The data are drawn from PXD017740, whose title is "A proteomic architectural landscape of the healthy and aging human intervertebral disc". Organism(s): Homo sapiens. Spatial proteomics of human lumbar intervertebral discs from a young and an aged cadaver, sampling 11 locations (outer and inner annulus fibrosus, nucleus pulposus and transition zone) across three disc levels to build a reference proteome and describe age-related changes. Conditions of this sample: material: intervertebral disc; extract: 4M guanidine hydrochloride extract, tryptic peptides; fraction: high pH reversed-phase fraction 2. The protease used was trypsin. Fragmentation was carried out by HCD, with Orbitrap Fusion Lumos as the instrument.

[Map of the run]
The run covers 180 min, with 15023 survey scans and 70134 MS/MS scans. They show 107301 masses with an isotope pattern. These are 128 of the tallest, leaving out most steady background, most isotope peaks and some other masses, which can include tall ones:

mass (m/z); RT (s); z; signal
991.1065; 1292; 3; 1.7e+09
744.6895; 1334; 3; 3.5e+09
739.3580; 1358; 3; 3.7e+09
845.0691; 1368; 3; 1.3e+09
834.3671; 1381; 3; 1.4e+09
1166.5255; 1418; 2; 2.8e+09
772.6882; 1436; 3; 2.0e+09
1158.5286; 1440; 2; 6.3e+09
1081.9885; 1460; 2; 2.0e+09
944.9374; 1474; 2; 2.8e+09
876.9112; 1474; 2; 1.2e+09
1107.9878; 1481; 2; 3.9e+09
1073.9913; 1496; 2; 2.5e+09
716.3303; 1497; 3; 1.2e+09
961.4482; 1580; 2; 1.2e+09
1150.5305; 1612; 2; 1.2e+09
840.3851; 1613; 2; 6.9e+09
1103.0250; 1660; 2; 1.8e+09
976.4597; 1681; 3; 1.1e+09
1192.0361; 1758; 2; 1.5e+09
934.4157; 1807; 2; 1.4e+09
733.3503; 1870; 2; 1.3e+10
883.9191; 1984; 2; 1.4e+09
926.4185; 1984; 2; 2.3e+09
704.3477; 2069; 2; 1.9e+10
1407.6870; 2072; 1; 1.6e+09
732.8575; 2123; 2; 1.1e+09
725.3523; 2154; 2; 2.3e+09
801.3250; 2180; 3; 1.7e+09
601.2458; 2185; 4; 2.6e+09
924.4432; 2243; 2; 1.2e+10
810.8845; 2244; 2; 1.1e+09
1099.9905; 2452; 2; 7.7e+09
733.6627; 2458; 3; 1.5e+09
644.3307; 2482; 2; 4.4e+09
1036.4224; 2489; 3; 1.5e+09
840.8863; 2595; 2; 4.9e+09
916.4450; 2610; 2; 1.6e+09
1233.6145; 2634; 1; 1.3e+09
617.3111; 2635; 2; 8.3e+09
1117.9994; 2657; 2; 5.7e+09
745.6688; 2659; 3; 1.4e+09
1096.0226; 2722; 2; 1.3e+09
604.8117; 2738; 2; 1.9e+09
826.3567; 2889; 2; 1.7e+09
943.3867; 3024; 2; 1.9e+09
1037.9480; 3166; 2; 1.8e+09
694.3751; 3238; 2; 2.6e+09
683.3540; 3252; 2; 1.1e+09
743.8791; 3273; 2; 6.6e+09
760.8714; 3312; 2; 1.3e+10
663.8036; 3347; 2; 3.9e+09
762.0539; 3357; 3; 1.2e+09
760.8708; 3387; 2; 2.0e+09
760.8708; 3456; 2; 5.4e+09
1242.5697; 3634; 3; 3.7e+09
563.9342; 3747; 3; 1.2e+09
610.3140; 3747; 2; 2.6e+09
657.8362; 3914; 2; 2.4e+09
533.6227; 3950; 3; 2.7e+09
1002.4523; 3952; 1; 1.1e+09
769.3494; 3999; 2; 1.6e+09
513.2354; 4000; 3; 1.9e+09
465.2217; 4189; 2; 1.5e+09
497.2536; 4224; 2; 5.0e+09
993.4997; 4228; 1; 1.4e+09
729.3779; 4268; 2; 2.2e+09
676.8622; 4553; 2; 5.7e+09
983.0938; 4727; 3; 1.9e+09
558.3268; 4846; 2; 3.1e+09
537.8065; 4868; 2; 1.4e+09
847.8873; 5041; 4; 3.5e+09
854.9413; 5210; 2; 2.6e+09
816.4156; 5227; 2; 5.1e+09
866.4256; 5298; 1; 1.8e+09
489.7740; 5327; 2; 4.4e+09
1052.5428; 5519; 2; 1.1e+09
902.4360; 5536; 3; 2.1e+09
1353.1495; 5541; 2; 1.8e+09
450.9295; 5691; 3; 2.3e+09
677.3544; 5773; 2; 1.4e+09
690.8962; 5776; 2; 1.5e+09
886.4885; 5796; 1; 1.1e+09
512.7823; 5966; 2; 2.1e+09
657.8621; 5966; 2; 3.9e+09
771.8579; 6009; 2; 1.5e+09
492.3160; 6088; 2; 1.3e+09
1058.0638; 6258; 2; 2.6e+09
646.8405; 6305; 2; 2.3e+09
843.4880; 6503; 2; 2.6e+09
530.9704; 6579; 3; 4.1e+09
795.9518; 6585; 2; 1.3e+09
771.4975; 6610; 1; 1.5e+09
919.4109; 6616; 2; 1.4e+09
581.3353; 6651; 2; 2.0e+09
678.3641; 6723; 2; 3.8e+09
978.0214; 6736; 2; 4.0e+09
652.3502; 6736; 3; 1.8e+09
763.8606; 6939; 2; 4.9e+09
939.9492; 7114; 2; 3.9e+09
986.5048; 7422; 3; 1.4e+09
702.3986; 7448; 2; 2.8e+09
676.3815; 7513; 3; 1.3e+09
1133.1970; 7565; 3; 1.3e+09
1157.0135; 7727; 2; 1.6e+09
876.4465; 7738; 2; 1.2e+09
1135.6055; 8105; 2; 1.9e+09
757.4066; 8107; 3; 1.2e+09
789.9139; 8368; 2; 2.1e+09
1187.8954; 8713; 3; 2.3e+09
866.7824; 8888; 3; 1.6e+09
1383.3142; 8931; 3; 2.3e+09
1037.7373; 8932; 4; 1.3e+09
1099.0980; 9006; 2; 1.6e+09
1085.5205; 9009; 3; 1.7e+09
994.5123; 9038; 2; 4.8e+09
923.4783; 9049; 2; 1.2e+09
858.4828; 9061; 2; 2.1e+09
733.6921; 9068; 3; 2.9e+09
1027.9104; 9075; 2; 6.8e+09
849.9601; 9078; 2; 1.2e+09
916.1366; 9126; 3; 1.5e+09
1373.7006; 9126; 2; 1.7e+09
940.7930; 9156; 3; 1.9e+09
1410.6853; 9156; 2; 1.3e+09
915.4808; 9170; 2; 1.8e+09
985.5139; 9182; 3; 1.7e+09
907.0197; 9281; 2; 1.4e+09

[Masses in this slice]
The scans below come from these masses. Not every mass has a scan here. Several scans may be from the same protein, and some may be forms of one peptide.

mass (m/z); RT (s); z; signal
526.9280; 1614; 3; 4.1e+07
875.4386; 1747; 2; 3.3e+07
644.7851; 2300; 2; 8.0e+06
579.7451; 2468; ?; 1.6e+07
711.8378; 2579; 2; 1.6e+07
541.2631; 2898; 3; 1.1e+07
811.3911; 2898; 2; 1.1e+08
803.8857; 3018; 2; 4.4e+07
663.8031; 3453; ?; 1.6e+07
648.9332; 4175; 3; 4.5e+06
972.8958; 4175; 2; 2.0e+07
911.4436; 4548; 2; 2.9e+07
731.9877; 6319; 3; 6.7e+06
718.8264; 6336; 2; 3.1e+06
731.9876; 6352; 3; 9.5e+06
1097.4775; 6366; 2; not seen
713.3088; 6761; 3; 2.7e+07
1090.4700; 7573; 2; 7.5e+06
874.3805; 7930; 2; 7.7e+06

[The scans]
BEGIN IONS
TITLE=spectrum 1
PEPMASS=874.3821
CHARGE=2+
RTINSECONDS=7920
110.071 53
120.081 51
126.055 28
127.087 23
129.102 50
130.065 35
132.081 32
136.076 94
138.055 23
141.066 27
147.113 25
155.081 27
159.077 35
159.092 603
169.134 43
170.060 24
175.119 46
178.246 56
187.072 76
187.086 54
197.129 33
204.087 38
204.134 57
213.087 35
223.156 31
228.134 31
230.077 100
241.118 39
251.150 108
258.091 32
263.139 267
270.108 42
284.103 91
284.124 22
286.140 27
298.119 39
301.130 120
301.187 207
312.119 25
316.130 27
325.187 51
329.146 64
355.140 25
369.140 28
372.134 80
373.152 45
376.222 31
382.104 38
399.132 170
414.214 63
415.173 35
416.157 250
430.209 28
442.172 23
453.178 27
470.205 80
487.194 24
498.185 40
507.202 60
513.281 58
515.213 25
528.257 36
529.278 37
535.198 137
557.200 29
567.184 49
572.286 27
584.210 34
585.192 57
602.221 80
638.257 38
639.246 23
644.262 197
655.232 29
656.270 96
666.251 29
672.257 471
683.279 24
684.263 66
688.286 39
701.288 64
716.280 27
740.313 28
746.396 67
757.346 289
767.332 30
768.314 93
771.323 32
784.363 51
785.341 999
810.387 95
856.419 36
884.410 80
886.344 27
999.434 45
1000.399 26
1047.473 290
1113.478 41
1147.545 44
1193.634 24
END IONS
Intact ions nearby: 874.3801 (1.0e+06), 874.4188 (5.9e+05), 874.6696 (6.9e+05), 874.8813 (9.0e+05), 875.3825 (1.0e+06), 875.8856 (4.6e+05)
Labelled peaks: 263.139 is y2, 376.222 is y3, 513.281 is y4, 1047.473 is y8, 187.072 is b2, 373.152 is b3, 487.194 is b4, 602.221 is b5, 701.288 is b6, 355.140 is b3-H2O, 584.210 is b5-H2O, 585.192 is b5-NH3, 683.279 is b6-H2O, 684.263 is b6-NH3, 159.077 is a2, 329.146 is NDV internal, 372.134 is PC(cam)N internal, 414.214 is YHL internal, 415.173 is NYH internal, 416.157 is WND internal, 528.257 is NYHL internal, 535.198 is PC(cam)NY internal, 672.257 is PC(cam)NYH internal, 785.341 is PC(cam)NYHL internal, 110.071 is immonium H, 120.081 is immonium F, 136.076 is immonium Y, 159.092 is immonium W
Proposed peptide: GEWNDVPC(cam)NYHLPF, probability 99%

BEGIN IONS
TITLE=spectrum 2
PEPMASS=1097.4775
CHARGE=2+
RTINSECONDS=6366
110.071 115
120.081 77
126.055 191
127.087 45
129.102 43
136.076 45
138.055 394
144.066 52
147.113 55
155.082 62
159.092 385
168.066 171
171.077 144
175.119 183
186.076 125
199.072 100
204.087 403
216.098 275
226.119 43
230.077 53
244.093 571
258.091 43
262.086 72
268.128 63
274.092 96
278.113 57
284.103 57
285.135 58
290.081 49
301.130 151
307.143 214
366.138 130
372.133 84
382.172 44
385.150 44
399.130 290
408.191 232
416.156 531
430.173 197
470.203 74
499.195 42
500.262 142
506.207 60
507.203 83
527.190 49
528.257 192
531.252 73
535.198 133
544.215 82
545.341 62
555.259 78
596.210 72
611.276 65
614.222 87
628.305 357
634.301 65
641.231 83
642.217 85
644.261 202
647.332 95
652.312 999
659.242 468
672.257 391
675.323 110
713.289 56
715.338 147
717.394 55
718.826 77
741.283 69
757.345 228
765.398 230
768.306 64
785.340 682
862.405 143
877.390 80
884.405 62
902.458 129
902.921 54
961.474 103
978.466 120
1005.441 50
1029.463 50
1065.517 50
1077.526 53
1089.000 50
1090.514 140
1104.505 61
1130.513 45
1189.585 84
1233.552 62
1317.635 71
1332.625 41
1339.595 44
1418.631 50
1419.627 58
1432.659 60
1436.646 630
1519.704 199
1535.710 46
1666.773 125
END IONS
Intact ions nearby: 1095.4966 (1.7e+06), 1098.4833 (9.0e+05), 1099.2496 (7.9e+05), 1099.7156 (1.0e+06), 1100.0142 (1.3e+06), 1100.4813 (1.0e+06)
Labelled peaks: 147.113 is y1, 307.143 is y2, 408.191 is y3, 555.259 is y4, 652.312 is y5, 765.398 is y6, 902.458 is y7, 1065.517 is y8, 1339.595 is y10, 1436.646 is y11, 718.826 is y11++, 1535.710 is y12, 244.093 is b2, 430.173 is b3, 544.215 is b4, 659.242 is b5, 129.102 is y1-H2O, 634.301 is y5-H2O, 1418.631 is y11-H2O, 1419.627 is y11-NH3, 527.190 is b4-NH3, 641.231 is b5-H2O, 642.217 is b5-NH3, 741.283 is b6-NH3, 216.098 is a2, 372.133 is PC(cam)N internal, 416.156 is WND internal, 506.207 is PFTC(cam) internal, 528.257 is NYHL internal, 535.198 is PC(cam)NY internal, 672.257 is PC(cam)NYH internal, 785.340 is PC(cam)NYHL internal, 110.071 is immonium H, 120.081 is immonium F, 136.076 is immonium Y, 159.092 is immonium W
Proposed peptide: (cam)-GEWNDVPC(cam)NYHLPFTC(cam)K, probability 60% or GE(cam)WNDVPC(cam)NYHLPFTC(cam)K, probability 10% or something else, probability 30%
The fragments leave the site open.

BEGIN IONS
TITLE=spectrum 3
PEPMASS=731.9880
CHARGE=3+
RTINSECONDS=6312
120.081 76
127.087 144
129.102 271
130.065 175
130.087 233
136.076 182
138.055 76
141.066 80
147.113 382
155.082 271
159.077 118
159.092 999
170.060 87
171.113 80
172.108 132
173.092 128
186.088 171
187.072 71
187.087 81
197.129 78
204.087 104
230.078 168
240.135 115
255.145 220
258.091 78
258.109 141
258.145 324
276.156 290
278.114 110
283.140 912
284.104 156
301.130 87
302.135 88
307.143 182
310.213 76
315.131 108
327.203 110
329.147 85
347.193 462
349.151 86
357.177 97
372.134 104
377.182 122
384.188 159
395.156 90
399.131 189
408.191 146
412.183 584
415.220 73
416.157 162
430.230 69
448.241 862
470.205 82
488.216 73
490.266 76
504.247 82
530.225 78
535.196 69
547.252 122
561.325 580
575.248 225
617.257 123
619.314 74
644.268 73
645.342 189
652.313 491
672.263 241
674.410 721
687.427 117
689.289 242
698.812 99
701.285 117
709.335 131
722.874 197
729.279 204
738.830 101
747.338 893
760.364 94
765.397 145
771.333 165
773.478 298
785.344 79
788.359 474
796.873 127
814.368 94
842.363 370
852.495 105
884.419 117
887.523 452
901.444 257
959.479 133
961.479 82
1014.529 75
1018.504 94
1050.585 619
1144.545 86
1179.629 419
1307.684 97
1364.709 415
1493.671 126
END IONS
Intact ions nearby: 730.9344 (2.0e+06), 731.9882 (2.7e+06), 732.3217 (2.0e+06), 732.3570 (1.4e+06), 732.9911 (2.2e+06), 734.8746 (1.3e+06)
Compared with scan 1, this peptide measures about 446.19 Da heavier. The peaks in common include scan 1's b2 and b6. Moved by the same mass: that scan's y4 to 959.479 (y7 here), y8 to 1493.671 (y11 here).
Labelled peaks: 147.113 is y1, 307.143 is y2, 408.191 is y3, 652.313 is y5, 765.397 is y6, 959.479 is y7, 698.812 is y10++, 1493.671 is y11, 747.338 is y11++, 796.873 is y12++, 187.072 is b2, 701.285 is b6, 129.102 is y1-H2O, 130.087 is y1-NH3, 738.830 is y11-NH3++, 788.359 is y12-NH3++, 159.077 is a2, 329.147 is NDV internal, 372.134 is PC(cam)N internal, 416.157 is WND internal, 535.196 is PC(cam)NY internal, 729.279 is PC(cam)NYH(cam) internal, 842.363 is PC(cam)NYH(cam)L internal, 120.081 is immonium F, 136.076 is immonium Y, 159.092 is immonium W
Proposed peptide: GEWNDVPC(cam)NYH(cam)LPFTC(cam)K, probability 90%

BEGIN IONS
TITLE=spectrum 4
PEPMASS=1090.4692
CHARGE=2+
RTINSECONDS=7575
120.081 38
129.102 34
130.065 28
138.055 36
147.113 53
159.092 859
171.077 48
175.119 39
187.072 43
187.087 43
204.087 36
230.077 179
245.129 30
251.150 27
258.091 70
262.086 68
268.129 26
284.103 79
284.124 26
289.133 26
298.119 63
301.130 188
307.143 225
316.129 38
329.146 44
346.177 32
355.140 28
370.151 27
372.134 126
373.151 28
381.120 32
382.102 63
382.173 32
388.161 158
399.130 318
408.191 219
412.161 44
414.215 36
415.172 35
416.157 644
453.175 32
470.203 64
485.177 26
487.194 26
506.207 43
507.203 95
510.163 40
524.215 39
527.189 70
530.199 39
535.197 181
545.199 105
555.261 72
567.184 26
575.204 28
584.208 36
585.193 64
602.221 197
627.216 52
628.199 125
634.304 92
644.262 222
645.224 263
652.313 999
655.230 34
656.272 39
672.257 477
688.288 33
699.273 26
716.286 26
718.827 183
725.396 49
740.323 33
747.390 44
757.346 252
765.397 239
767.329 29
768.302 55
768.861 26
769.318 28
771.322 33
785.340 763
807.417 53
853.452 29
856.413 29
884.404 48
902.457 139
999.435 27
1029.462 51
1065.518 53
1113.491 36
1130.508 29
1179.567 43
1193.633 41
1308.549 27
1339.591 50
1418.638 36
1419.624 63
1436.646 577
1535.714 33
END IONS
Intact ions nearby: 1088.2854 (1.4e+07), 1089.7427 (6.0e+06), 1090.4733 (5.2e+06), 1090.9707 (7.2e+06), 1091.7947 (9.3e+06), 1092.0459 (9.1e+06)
Against scan 3, the neutral mass is about 14.02 Da lighter. The peaks in common include that scan's y1, y2, y3, y5 and y6.
Labelled peaks: 147.113 is y1, 307.143 is y2, 408.191 is y3, 555.261 is y4, 652.313 is y5, 765.397 is y6, 902.457 is y7, 1065.518 is y8, 1179.567 is y9, 1339.591 is y10, 1436.646 is y11, 718.827 is y11++, 1535.714 is y12, 230.077 is b2, 416.157 is b3, 530.199 is b4, 645.224 is b5, 129.102 is y1-H2O, 289.133 is y2-H2O, 634.304 is y5-H2O, 747.390 is y6-H2O, 1418.638 is y11-H2O, 1419.624 is y11-NH3, 627.216 is b5-H2O, 628.199 is b5-NH3, 699.273 is b11-H2O++, 388.161 is a3, 245.129 is PF internal, 251.150 is HL internal, 258.091 is PC(cam) internal, 262.086 is TC(cam) internal, 298.119 is EW-H2O internal, 301.130 is WN internal, 316.129 is EW internal, 329.146 is NDV internal, 346.177 is PFT internal, 372.134 is PC(cam)N internal, 414.215 is YHL internal, 415.172 is NYH internal, 506.207 is PFTC(cam) internal, 535.197 is PC(cam)NY internal, 545.199 is EWND internal, 575.204 is C(cam)NYH internal, 672.257 is PC(cam)NYH internal, 785.340 is PC(cam)NYHL internal, 120.081 is immonium F, 159.092 is immonium W
Proposed peptide: (carb)-GEWNDVPC(cam)NYHLPFTC(cam)K, probability 85% or something else, probability 15%

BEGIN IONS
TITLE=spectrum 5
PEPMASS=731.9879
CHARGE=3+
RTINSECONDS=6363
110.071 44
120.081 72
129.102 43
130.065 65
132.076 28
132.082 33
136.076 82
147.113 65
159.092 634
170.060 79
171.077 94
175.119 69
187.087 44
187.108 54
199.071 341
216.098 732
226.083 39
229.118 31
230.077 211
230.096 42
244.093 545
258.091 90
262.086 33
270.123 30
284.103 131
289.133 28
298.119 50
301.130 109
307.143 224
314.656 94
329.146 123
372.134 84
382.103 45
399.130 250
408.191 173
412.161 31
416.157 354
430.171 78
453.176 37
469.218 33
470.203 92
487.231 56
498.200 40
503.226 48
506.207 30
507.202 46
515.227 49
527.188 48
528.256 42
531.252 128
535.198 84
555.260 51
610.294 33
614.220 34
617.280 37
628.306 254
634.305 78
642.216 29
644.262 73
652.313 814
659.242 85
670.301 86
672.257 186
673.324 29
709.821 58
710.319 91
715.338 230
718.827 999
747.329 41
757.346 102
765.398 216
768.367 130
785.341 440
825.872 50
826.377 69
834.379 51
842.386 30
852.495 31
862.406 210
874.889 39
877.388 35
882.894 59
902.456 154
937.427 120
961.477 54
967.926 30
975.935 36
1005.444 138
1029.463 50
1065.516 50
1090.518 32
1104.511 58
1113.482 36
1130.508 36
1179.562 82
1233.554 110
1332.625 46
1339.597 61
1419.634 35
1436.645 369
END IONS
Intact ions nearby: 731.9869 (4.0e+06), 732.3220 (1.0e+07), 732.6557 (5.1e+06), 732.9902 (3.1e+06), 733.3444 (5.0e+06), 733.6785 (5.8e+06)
Labelled peaks: 147.113 is y1, 307.143 is y2, 408.191 is y3, 555.260 is y4, 652.313 is y5, 765.398 is y6, 902.456 is y7, 1065.516 is y8, 1179.562 is y9, 1339.597 is y10, 670.301 is y10++, 1436.645 is y11, 718.827 is y11++, 768.367 is y12++, 825.872 is y13++, 882.894 is y14++, 975.935 is y15++, 244.093 is b2, 430.171 is b3, 659.242 is b5, 129.102 is y1-H2O, 289.133 is y2-H2O, 634.305 is y5-H2O, 709.821 is y11-H2O++, 710.319 is y11-NH3++, 226.083 is b2-H2O, 412.161 is b3-H2O, 527.188 is b4-NH3, 642.216 is b5-NH3, 216.098 is a2, 230.077 is ND internal, 230.096 is PC(cam)-CO internal, 258.091 is PC(cam) internal, 262.086 is TC(cam) internal, 301.130 is WN internal, 329.146 is NDV internal, 372.134 is PC(cam)N internal, 416.157 is WND internal, 506.207 is PFTC(cam) internal, 515.227 is WNDV internal, 528.256 is NYHL internal, 535.198 is PC(cam)NY internal, 672.257 is PC(cam)NYH internal, 785.341 is PC(cam)NYHL internal, 110.071 is immonium H, 120.081 is immonium F, 136.076 is immonium Y, 159.092 is immonium W, 826.377 is y13++ M+1
Proposed peptide: (cam)-GEWNDVPC(cam)NYHLPFTC(cam)K, probability 40% or GE(cam)WNDVPC(cam)NYHLPFTC(cam)K, probability 25% or something else, probability 35%
The fragments leave the site open.

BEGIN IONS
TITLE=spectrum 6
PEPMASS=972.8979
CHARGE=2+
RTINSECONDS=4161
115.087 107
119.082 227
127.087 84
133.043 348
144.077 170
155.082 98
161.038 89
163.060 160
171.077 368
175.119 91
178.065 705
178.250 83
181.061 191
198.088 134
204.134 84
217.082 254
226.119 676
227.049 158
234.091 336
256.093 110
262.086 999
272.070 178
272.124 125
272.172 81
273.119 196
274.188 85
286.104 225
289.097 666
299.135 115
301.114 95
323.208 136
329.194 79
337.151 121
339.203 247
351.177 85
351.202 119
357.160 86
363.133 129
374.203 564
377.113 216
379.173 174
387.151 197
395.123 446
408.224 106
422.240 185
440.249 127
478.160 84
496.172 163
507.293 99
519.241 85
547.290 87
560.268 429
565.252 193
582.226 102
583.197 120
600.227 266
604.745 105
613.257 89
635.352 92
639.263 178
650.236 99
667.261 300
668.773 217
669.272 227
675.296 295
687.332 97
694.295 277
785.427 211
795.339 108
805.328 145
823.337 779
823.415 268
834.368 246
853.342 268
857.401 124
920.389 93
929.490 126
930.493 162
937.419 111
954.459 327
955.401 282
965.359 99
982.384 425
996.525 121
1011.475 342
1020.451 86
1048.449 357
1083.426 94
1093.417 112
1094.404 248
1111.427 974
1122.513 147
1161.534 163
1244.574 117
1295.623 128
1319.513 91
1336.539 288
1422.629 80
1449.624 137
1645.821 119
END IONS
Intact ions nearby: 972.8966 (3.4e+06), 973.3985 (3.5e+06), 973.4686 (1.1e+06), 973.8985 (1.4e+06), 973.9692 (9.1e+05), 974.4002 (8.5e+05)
Labelled peaks: 395.123 is y3, 496.172 is y4, 834.368 is y7, 289.097 is b2, 667.261 is b6, 853.342 is b7, 982.384 is b8, 1111.427 is b9, 604.745 is b10++, 1336.539 is b11, 668.773 is b11++, 1449.624 is b12, 217.082 is y2-H2O, 377.113 is y3-H2O, 478.160 is y4-H2O, 272.070 is b2-NH3, 650.236 is b6-NH3, 965.359 is b8-NH3, 1093.417 is b9-H2O, 1094.404 is b9-NH3, 1319.513 is b11-NH3, 133.043 is a1, 639.263 is a6, 1083.426 is a9, 339.203 is PQI internal, 363.133 is TC(cam)T internal, 379.173 is PSGH internal, 440.249 is PQIT internal, 565.252 is PSGHW internal, 694.295 is PSGHWE internal, 669.272 is b11++ M+1
Proposed peptide: C(cam)QPSGHWEEPQITC(cam)TD, probability 99%

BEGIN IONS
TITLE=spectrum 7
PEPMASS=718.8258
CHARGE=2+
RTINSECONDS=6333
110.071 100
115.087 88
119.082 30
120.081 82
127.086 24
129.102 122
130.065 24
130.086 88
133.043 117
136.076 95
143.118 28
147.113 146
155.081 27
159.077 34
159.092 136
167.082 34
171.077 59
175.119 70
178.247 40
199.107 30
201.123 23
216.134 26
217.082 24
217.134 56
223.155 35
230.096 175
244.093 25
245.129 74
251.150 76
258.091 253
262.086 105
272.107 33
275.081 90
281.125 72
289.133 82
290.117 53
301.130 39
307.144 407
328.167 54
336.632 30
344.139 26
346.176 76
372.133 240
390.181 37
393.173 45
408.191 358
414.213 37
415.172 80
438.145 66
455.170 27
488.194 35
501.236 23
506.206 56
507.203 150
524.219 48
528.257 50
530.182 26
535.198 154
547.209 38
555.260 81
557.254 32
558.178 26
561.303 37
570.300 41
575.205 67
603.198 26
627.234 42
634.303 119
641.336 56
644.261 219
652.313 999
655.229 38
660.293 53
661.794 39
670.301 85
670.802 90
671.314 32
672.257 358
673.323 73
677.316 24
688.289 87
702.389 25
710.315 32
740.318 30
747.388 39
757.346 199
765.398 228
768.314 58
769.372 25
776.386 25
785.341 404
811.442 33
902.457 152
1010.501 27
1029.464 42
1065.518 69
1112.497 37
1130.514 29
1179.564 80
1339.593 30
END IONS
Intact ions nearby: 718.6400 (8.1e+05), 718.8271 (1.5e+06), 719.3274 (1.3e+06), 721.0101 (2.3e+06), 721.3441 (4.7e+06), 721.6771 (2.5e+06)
Relative to scan 3, the neutral mass is about 757.31 Da lighter. Shared peaks include scan 3's y1, y2, y3, y5 and y6.
Labelled peaks: 147.113 is y1, 307.144 is y2, 408.191 is y3, 555.260 is y4, 652.313 is y5, 765.398 is y6, 902.457 is y7, 1065.518 is y8, 1179.564 is y9, 1339.593 is y10, 670.301 is y10++, 258.091 is b2, 372.133 is b3, 535.198 is b4, 672.257 is b5, 336.632 is b5++, 785.341 is b6, 393.173 is b6++, 1029.464 is b8, 1130.514 is b9, 129.102 is y1-H2O, 130.086 is y1-NH3, 289.133 is y2-H2O, 290.117 is y2-NH3, 390.181 is y3-H2O, 634.303 is y5-H2O, 747.388 is y6-H2O, 655.229 is b5-NH3, 768.314 is b6-NH3, 1112.497 is b9-H2O, 230.096 is a2, 344.139 is a3, 507.203 is a4, 644.261 is a5, 757.346 is a6, 710.315 is parent-NH3++, 217.134 is PF-CO internal, 223.155 is HL-CO internal, 245.129 is PF internal, 251.150 is HL internal, 262.086 is TC(cam) internal, 275.081 is C(cam)N internal, 301.130 is YH internal, 328.167 is PFT-H2O internal, 346.176 is PFT internal, 414.213 is YHL internal, 415.172 is NYH internal, 438.145 is C(cam)NY internal, 506.206 is PFTC(cam) internal, 528.257 is NYHL internal, 575.205 is C(cam)NYH internal, 110.071 is immonium H, 120.081 is immonium F, 133.043 is immonium C(cam), 136.076 is immonium Y, 670.802 is y10++ M+1
Proposed peptide: PC(cam)NYHLPFTC(cam)K, probability 99%

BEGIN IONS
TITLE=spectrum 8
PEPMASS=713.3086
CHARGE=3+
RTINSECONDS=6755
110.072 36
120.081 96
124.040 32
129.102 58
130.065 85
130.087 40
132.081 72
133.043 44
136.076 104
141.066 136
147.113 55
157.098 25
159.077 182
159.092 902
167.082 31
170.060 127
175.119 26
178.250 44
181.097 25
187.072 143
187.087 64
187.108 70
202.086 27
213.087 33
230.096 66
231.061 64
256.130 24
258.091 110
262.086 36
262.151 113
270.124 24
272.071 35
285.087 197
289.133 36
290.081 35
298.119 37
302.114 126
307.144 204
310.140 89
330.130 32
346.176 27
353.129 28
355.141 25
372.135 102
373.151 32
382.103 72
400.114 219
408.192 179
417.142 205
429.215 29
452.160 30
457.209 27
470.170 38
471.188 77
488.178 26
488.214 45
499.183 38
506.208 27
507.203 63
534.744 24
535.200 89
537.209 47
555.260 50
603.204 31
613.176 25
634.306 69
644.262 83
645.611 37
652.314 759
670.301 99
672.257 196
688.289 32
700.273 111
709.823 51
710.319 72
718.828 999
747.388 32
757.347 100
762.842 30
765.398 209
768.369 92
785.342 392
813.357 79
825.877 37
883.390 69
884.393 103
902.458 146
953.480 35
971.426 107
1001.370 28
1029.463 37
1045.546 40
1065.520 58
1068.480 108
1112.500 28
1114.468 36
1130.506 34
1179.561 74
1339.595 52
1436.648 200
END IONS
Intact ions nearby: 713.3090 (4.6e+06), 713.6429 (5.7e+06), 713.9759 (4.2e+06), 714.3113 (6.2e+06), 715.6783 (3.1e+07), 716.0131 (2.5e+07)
Compared with scan 3, this peptide measures about 56.04 Da lighter. Shared peaks include scan 3's b2, y1, y2, y3, y5 and y6.
Labelled peaks: 147.113 is y1, 307.144 is y2, 408.192 is y3, 555.260 is y4, 652.314 is y5, 765.398 is y6, 902.458 is y7, 1065.520 is y8, 1179.561 is y9, 1339.595 is y10, 670.301 is y10++, 1436.648 is y11, 718.828 is y11++, 768.369 is y12++, 825.877 is y13++, 883.390 is y14++, 187.072 is b2, 373.151 is b3, 488.178 is b4, 603.204 is b5, 129.102 is y1-H2O, 130.087 is y1-NH3, 289.133 is y2-H2O, 634.306 is y5-H2O, 747.388 is y6-H2O, 709.823 is y11-H2O++, 710.319 is y11-NH3++, 355.141 is b3-H2O, 470.170 is b4-H2O, 159.077 is a2, 230.096 is PC(cam)-CO internal, 231.061 is N(deam)D internal, 258.091 is PC(cam) internal, 262.086 is TC(cam) internal, 302.114 is WN(deam) internal, 330.130 is N(deam)DV internal, 346.176 is PFT internal, 372.135 is PC(cam)N internal, 417.142 is WN(deam)D internal, 506.208 is PFTC(cam) internal, 535.200 is PC(cam)NY internal, 672.257 is PC(cam)NYH internal, 785.342 is PC(cam)NYHL internal, 110.072 is immonium H, 120.081 is immonium F, 133.043 is immonium C(cam), 136.076 is immonium Y, 159.092 is immonium W
Proposed peptide: GEWN(deam)DVPC(cam)NYHLPFTC(cam)K, probability 99%

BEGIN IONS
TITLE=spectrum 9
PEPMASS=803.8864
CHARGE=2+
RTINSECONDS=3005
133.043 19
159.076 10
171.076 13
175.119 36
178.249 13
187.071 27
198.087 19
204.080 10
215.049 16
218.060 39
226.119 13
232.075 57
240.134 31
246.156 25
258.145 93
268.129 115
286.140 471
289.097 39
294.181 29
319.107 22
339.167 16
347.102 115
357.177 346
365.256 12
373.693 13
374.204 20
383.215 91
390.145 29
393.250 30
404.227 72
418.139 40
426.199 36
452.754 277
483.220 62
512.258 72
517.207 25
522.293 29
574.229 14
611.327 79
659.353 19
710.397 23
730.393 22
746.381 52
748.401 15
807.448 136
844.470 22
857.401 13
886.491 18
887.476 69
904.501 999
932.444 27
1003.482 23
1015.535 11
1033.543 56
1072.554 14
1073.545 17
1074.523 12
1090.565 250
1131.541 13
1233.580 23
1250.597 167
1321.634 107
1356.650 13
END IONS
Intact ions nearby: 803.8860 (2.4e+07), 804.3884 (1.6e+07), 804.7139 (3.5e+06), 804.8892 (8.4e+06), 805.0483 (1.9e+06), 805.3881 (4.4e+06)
Labelled peaks: 175.119 is y1, 246.156 is y2, 383.215 is y3, 512.258 is y4, 611.327 is y5, 710.397 is y6, 807.448 is y7, 404.227 is y7++, 904.501 is y8, 452.754 is y8++, 1033.543 is y9, 1090.565 is y10, 1250.597 is y11, 1321.634 is y12, 187.071 is b2, 286.140 is b3, 357.177 is b4, 517.207 is b5, 574.229 is b6, 886.491 is y8-H2O, 887.476 is y8-NH3, 1015.535 is y9-H2O, 1072.554 is y10-H2O, 1073.545 is y10-NH3, 1233.580 is y11-NH3, 268.129 is b3-H2O, 339.167 is b4-H2O, 159.076 is a2, 258.145 is a3, 204.080 is AC(cam)-CO internal, 218.060 is C(cam)G internal, 232.075 is AC(cam) internal, 289.097 is AC(cam)G internal, 294.181 is PPV internal, 347.102 is C(cam)GE internal, 393.250 is PPVV internal, 418.139 is AC(cam)GE internal, 522.293 is PPVVE internal, 659.353 is PPVVEH internal, 133.043 is immonium C(cam)
Proposed peptide: (fo)-GTVAC(cam)GEPPVVEHAR, probability 85% or something else, probability 15%

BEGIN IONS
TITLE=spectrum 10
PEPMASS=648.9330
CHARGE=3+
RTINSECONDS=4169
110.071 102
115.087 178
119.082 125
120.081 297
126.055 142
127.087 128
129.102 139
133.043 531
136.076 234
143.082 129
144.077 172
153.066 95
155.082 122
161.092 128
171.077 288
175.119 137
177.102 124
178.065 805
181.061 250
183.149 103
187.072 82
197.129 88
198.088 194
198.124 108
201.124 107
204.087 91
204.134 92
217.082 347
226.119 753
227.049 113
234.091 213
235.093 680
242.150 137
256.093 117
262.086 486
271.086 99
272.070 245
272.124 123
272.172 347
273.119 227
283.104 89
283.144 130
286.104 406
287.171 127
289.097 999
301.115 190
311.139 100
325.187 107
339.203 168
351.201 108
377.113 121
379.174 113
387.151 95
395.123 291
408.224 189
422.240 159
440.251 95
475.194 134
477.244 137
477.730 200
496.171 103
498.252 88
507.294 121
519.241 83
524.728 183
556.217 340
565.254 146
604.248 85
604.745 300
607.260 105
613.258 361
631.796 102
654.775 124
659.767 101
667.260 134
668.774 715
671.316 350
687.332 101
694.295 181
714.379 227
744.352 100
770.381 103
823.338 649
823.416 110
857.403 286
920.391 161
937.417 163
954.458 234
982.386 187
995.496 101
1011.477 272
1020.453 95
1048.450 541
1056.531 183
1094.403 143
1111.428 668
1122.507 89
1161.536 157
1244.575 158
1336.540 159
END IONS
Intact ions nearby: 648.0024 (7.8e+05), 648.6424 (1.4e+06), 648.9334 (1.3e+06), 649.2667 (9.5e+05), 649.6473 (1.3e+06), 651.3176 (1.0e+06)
Same neutral mass as scan 6, at another charge and at about the same time. Recurring here: that scan's b6, b8, b9, b10++, b11, b11++, y3 and y4.
Labelled peaks: 235.093 is y2, 395.123 is y3, 496.171 is y4, 289.097 is b2, 667.260 is b6, 982.386 is b8, 1111.428 is b9, 556.217 is b9++, 604.745 is b10++, 1336.540 is b11, 668.774 is b11++, 217.082 is y2-H2O, 377.113 is y3-H2O, 271.086 is b2-H2O, 272.070 is b2-NH3, 1094.403 is b9-NH3, 659.767 is b11-H2O++, 133.043 is a1, 339.203 is PQI internal, 379.174 is PSGH internal, 440.251 is PQIT internal, 565.254 is PSGHW internal, 694.295 is PSGHWE internal, 110.071 is immonium H
Proposed peptide: C(cam)QPSGHWEEPQITC(cam)TD, probability 99%

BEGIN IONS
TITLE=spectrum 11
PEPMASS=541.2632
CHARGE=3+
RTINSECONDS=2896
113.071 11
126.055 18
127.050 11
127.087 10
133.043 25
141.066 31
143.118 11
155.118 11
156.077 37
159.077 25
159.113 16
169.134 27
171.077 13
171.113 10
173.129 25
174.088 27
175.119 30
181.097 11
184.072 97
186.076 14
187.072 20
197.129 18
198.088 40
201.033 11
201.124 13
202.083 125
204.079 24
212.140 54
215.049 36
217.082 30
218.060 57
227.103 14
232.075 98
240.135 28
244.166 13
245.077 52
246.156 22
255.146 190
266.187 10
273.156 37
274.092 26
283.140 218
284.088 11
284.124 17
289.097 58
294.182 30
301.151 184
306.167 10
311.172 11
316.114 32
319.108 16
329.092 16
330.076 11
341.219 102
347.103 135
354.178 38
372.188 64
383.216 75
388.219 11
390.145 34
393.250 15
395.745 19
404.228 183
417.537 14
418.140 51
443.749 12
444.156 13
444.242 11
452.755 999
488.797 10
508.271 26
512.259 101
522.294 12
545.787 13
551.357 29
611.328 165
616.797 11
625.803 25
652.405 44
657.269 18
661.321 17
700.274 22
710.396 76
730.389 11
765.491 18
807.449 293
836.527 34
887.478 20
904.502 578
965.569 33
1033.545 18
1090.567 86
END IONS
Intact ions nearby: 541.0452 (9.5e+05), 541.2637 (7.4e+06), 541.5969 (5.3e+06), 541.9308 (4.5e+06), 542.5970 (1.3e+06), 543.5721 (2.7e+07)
Compared with scan 9, this peptide measures about 15.01 Da heavier. Shared peaks include scan 9's y5, y6, y7, y7++, y8, y8++, y9 and y10. Moved by the same mass: scan 9's b2 to 202.083, b3 to 301.151, b4 to 372.188.
Labelled peaks: 175.119 is y1, 246.156 is y2, 383.216 is y3, 512.259 is y4, 611.328 is y5, 306.167 is y5++, 710.396 is y6, 807.449 is y7, 404.228 is y7++, 904.502 is y8, 452.755 is y8++, 1033.545 is y9, 1090.567 is y10, 545.787 is y10++, 625.803 is y11++, 661.321 is y12++, 202.083 is b2, 301.151 is b3, 372.188 is b4, 887.478 is y8-NH3, 443.749 is y8-H2O++, 444.242 is y8-NH3++, 508.271 is y9-H2O++, 616.797 is y11-H2O++, 184.072 is b2-H2O, 283.140 is b3-H2O, 354.178 is b4-H2O, 700.274 is b7-H2O, 174.088 is a2, 273.156 is a3, 143.118 is VA-CO internal, 159.077 is GE-CO internal, 169.134 is PV-CO internal, 171.113 is VA internal, 173.129 is TV-CO internal, 187.072 is GE internal, 197.129 is PV internal, 201.124 is TV internal, 204.079 is AC(cam)-CO internal, 218.060 is C(cam)G internal, 227.103 is EP internal, 232.075 is AC(cam) internal, 284.124 is GEP internal, 289.097 is AC(cam)G internal, 294.182 is PPV internal, 329.092 is C(cam)GE-H2O internal, 347.103 is C(cam)GE internal, 393.250 is PPVV internal, 418.140 is AC(cam)GE internal, 444.156 is C(cam)GEP internal, 522.294 is PPVVE internal, 133.043 is immonium C(cam)
Proposed peptide: (carb)-GTVAC(cam)GEPPVVEHAR, probability 80% or something else, probability 20%

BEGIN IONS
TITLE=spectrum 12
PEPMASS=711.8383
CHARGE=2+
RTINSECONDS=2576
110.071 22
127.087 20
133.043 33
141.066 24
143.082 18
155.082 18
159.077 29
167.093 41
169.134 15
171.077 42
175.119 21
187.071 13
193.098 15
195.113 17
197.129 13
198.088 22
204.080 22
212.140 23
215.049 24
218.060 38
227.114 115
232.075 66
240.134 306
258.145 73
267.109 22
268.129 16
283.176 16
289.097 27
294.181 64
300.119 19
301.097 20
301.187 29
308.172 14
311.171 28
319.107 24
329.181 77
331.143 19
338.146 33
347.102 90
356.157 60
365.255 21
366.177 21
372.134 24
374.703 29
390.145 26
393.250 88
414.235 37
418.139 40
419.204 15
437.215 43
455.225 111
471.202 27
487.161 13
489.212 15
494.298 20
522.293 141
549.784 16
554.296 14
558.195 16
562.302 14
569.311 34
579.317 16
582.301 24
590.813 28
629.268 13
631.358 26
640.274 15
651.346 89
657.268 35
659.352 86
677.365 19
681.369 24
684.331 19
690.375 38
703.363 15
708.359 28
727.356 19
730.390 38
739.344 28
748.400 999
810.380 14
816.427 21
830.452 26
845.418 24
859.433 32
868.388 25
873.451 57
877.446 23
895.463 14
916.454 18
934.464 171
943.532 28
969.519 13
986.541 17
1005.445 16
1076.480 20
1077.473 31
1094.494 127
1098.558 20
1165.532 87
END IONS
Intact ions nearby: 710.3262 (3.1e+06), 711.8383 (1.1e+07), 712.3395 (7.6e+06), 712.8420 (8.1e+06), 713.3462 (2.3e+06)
Labelled peaks: 227.114 is y2, 356.157 is y3, 455.225 is y4, 554.296 is y5, 651.346 is y6, 748.400 is y7, 374.703 is y7++, 877.446 is y8, 934.464 is y9, 1094.494 is y10, 1165.532 is y11, 159.077 is b2, 258.145 is b3, 329.181 is b4, 489.212 is b5, 338.146 is y3-H2O, 437.215 is y4-H2O, 730.390 is y7-H2O, 859.433 is y8-H2O, 916.454 is y9-H2O, 1076.480 is y10-H2O, 141.066 is b2-H2O, 240.134 is b3-H2O, 311.171 is b4-H2O, 471.202 is b5-H2O, 657.268 is b7-H2O, 301.187 is a4, 169.134 is PV-CO internal, 187.071 is GE internal, 195.113 is PP internal, 197.129 is PV internal, 204.080 is AC(cam)-CO internal, 218.060 is C(cam)G internal, 232.075 is AC(cam) internal, 267.109 is EH internal, 289.097 is AC(cam)G internal, 294.181 is PPV internal, 331.143 is VAC(cam) internal, 347.102 is C(cam)GE internal, 366.177 is VEH internal, 393.250 is PPVV internal, 418.139 is AC(cam)GE internal, 522.293 is PPVVE internal, 562.302 is PVVEH internal, 659.352 is PPVVEH internal, 110.071 is immonium H, 133.043 is immonium C(cam)
Proposed peptide: GTVAC(cam)GEPPVVEHA, probability 99%

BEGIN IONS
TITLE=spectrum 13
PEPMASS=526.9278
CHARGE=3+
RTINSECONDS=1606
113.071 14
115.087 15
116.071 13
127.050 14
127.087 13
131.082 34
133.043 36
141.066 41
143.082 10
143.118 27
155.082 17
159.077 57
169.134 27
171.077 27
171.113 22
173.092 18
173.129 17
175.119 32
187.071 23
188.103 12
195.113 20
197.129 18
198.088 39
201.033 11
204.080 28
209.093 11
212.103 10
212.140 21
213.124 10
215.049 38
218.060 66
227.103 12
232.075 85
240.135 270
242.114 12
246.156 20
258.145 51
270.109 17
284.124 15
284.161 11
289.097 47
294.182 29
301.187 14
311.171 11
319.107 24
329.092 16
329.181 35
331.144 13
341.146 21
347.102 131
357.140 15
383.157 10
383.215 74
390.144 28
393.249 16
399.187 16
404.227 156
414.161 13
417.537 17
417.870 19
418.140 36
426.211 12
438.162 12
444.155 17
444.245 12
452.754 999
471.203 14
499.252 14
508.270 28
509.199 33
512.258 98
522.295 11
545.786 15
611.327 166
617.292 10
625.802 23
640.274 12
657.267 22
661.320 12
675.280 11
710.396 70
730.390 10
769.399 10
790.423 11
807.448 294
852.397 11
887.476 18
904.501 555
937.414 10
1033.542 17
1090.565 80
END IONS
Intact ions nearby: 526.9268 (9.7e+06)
Compared with scan 9, this peptide measures about 28.00 Da lighter. The peaks in common include that scan's y5, y6, y7, y7++, y8, y8++, y9 and y10. Moved by the same mass: scan 9's b2 to 159.077, b3 to 258.145, b4 to 329.181.
Labelled peaks: 175.119 is y1, 246.156 is y2, 383.215 is y3, 512.258 is y4, 611.327 is y5, 710.396 is y6, 807.448 is y7, 404.227 is y7++, 904.501 is y8, 452.754 is y8++, 1033.542 is y9, 1090.565 is y10, 545.786 is y10++, 625.802 is y11++, 661.320 is y12++, 159.077 is b2, 258.145 is b3, 329.181 is b4, 675.280 is b7, 790.423 is y7-NH3, 887.476 is y8-NH3, 444.245 is y8-NH3++, 508.270 is y9-H2O++, 617.292 is y11-NH3++, 141.066 is b2-H2O, 240.135 is b3-H2O, 311.171 is b4-H2O, 471.203 is b5-H2O, 657.267 is b7-H2O, 131.082 is a2, 301.187 is a4, 143.118 is VA-CO internal, 169.134 is PV-CO internal, 171.113 is VA internal, 187.071 is GE internal, 195.113 is PP internal, 197.129 is PV internal, 204.080 is AC(cam)-CO internal, 209.093 is EP-H2O internal, 218.060 is C(cam)G internal, 227.103 is EP internal, 232.075 is AC(cam) internal, 284.124 is GEP internal, 289.097 is AC(cam)G internal, 294.182 is PPV internal, 329.092 is C(cam)GE-H2O internal, 331.144 is VAC(cam) internal, 347.102 is C(cam)GE internal, 393.249 is PPVV internal, 418.140 is AC(cam)GE internal, 444.155 is C(cam)GEP internal, 522.295 is PPVVE internal, 133.043 is immonium C(cam)
Proposed peptide: GTVAC(cam)GEPPVVEHAR, probability 99%

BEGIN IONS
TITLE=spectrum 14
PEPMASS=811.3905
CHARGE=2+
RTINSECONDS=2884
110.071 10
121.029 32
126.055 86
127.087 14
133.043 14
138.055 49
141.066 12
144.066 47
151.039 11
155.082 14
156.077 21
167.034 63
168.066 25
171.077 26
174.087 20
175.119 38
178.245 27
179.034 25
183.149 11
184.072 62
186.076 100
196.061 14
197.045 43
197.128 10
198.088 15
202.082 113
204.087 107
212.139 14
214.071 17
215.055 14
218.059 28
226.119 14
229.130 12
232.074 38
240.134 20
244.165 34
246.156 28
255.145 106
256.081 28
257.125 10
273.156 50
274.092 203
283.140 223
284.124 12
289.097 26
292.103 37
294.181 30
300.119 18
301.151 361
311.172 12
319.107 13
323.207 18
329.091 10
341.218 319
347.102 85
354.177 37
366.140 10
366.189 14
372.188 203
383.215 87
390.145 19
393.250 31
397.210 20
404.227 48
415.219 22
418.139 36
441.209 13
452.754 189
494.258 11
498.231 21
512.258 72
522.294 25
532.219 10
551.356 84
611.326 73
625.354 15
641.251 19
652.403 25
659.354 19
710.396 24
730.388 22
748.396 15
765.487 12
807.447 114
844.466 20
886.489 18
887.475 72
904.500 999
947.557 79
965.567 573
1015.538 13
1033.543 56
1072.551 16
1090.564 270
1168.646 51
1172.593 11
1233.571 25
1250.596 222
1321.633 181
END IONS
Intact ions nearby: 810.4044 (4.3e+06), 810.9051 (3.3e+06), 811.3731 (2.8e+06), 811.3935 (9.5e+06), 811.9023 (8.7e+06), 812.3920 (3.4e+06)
Compared with scan 13, the neutral mass is about 43.00 Da heavier. Shared peaks include scan 13's y5, y6, y7, y7++, y8, y8++, y9 and y10. Moved by the same mass: that scan's b2 to 202.082, b3 to 301.151, b4 to 372.188.
Labelled peaks: 175.119 is y1, 246.156 is y2, 383.215 is y3, 512.258 is y4, 611.326 is y5, 710.396 is y6, 807.447 is y7, 404.227 is y7++, 904.500 is y8, 452.754 is y8++, 1033.543 is y9, 1090.564 is y10, 1250.596 is y11, 1321.633 is y12, 202.082 is b2, 301.151 is b3, 372.188 is b4, 532.219 is b5, 229.130 is y2-NH3, 366.189 is y3-NH3, 886.489 is y8-H2O, 887.475 is y8-NH3, 1015.538 is y9-H2O, 1072.551 is y10-H2O, 1233.571 is y11-NH3, 184.072 is b2-H2O, 283.140 is b3-H2O, 354.177 is b4-H2O, 174.087 is a2, 273.156 is a3, 197.128 is PV internal, 218.059 is C(cam)G internal, 232.074 is AC(cam) internal, 284.124 is GEP internal, 289.097 is AC(cam)G internal, 294.181 is PPV internal, 329.091 is C(cam)GE-H2O internal, 347.102 is C(cam)GE internal, 393.250 is PPVV internal, 418.139 is AC(cam)GE internal, 522.294 is PPVVE internal, 659.354 is PPVVEH internal, 110.071 is immonium H, 133.043 is immonium C(cam)
Proposed peptide: (carb)-GTVAC(cam)GEPPVVEHAR, probability 90%

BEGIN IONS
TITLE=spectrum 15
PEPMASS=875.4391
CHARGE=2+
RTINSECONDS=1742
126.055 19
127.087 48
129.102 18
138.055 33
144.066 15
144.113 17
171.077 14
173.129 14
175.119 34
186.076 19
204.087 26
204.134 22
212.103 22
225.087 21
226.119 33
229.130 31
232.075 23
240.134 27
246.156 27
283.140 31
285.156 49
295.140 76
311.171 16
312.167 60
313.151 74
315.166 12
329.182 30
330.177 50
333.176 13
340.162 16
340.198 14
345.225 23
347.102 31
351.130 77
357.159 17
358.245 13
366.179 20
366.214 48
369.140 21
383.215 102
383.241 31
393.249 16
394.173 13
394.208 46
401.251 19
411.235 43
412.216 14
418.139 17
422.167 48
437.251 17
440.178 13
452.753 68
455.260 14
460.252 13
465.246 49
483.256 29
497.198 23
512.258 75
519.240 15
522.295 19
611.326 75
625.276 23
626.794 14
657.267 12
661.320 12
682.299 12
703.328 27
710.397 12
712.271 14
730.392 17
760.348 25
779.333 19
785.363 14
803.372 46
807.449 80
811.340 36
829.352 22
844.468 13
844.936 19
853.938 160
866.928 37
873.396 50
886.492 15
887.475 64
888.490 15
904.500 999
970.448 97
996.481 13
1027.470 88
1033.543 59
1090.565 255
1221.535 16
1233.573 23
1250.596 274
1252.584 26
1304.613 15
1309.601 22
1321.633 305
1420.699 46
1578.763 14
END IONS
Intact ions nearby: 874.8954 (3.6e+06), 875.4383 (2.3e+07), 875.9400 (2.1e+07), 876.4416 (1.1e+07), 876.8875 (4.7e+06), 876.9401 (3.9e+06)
Relative to scan 14, this peptide measures about 128.10 Da heavier. Recurring here: that scan's y6, y7, y8, y8++, y9, y10, y11 and y12. Shifted by that mass: scan 14's b2 to 330.177 (b3 here).
Labelled peaks: 175.119 is y1, 246.156 is y2, 383.215 is y3, 512.258 is y4, 611.326 is y5, 710.397 is y6, 807.449 is y7, 904.500 is y8, 452.753 is y8++, 1033.543 is y9, 1090.565 is y10, 1250.596 is y11, 1321.633 is y12, 661.320 is y12++, 1420.699 is y13, 1578.763 is y15, 229.130 is b2, 330.177 is b3, 886.492 is y8-H2O, 887.475 is y8-NH3, 1233.573 is y11-NH3, 1304.613 is y12-NH3, 212.103 is b2-NH3, 312.167 is b3-H2O, 313.151 is b3-NH3, 411.235 is b4-H2O, 412.216 is b4-NH3, 483.256 is b5-NH3, 829.352 is b8-NH3, 144.113 is a1, 866.928 is parent-NH3++, 232.075 is AC(cam) internal, 329.182 is GTVA internal, 347.102 is C(cam)GE internal, 366.179 is VEH internal, 393.249 is PPVV internal, 418.139 is AC(cam)GE internal, 465.246 is VVEH internal, 522.295 is PPVVE internal
Proposed peptide: (carb)-KGTVAC(cam)GEPPVVEHAR, probability 70% or K(carb)GTVAC(cam)GEPPVVEHAR, probability 20%
The fragments leave the site open.

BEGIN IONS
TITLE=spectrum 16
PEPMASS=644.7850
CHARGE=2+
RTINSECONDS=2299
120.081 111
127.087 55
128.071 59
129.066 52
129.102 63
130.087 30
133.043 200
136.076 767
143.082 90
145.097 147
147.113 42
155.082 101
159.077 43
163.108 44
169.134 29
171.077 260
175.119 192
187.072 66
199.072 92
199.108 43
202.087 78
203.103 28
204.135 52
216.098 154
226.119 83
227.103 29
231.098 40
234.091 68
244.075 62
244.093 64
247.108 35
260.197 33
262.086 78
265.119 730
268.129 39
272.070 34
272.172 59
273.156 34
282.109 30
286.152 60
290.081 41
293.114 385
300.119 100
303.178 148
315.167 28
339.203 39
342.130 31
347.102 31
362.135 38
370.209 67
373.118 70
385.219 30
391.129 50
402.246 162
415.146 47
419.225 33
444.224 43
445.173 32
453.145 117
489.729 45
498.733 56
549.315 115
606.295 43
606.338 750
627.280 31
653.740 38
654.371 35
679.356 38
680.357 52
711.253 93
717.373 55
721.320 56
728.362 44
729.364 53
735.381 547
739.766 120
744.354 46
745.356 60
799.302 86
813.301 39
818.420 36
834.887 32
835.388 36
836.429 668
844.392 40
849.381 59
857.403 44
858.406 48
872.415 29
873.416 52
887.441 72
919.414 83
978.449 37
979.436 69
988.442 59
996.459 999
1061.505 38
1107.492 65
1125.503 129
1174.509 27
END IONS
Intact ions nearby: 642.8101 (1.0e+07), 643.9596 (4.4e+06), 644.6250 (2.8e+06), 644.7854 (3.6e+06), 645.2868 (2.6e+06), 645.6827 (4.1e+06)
Labelled peaks: 175.119 is y1, 303.178 is y2, 402.246 is y3, 549.315 is y4, 606.338 is y5, 735.381 is y6, 836.429 is y7, 996.459 is y8, 498.733 is y8++, 1125.503 is y9, 293.114 is b2, 453.145 is b3, 286.152 is y2-NH3, 385.219 is y3-NH3, 717.373 is y6-H2O, 818.420 is y7-H2O, 978.449 is y8-H2O, 979.436 is y8-NH3, 489.729 is y8-H2O++, 1107.492 is y9-H2O, 265.119 is a2, 159.077 is EG-CO internal, 187.072 is EG internal, 203.103 is TE-CO internal, 231.098 is TE internal, 234.091 is C(cam)T-CO internal, 244.075 is C(cam)T-H2O internal, 262.086 is C(cam)T internal, 290.081 is Q(deam)C(cam) internal, 373.118 is Q(deam)C(cam)T-H2O internal, 391.129 is Q(deam)C(cam)T internal, 120.081 is immonium F, 133.043 is immonium C(cam), 136.076 is immonium Y
Proposed peptide: YQ(deam)C(cam)TEGFVQR, probability 99%

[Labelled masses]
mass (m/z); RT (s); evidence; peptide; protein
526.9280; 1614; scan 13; GTVAC(cam)GEPPVVEHAR; ACAN
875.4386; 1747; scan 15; (carb)-KGTVAC(cam)GEPPVVEHAR (site uncertain); ACAN
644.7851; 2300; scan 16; YQ(deam)C(cam)TEGFVQR; ACAN
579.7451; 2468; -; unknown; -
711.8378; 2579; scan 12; GTVAC(cam)GEPPVVEHA; ACAN
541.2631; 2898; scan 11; (carb)-GTVAC(cam)GEPPVVEHAR (uncertain); ACAN, if the peptide is right
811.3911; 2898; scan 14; (carb)-GTVAC(cam)GEPPVVEHAR; ACAN
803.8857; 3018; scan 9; (fo)-GTVAC(cam)GEPPVVEHAR; ACAN
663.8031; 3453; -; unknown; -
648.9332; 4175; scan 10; C(cam)QPSGHWEEPQITC(cam)TD; ACAN
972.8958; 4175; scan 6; C(cam)QPSGHWEEPQITC(cam)TD; ACAN
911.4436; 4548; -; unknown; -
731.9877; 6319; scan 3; GEWNDVPC(cam)NYH(cam)LPFTC(cam)K; ACAN
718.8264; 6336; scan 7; PC(cam)NYHLPFTC(cam)K; ACAN
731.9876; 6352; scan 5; (cam)-GEWNDVPC(cam)NYHLPFTC(cam)K (only a guess); ACAN, if the peptide is right
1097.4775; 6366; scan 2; (cam)-GEWNDVPC(cam)NYHLPFTC(cam)K (uncertain); ACAN, if the peptide is right
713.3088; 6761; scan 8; GEWN(deam)DVPC(cam)NYHLPFTC(cam)K; ACAN
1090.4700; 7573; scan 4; (carb)-GEWNDVPC(cam)NYHLPFTC(cam)K; ACAN
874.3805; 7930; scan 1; GEWNDVPC(cam)NYHLPF; ACAN

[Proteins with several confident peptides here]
- Scans 1, 3, 4, 6, 7, 8, 9, 10, 12, 13, 14, 15 and 16: 8 peptides of Aggrecan core protein (ACAN, P16112). These scans cover residues 2425-2457, 2474-2483 and 2490-2505 of its 2530 residues. Scans 2, 5 and 11 may belong here too.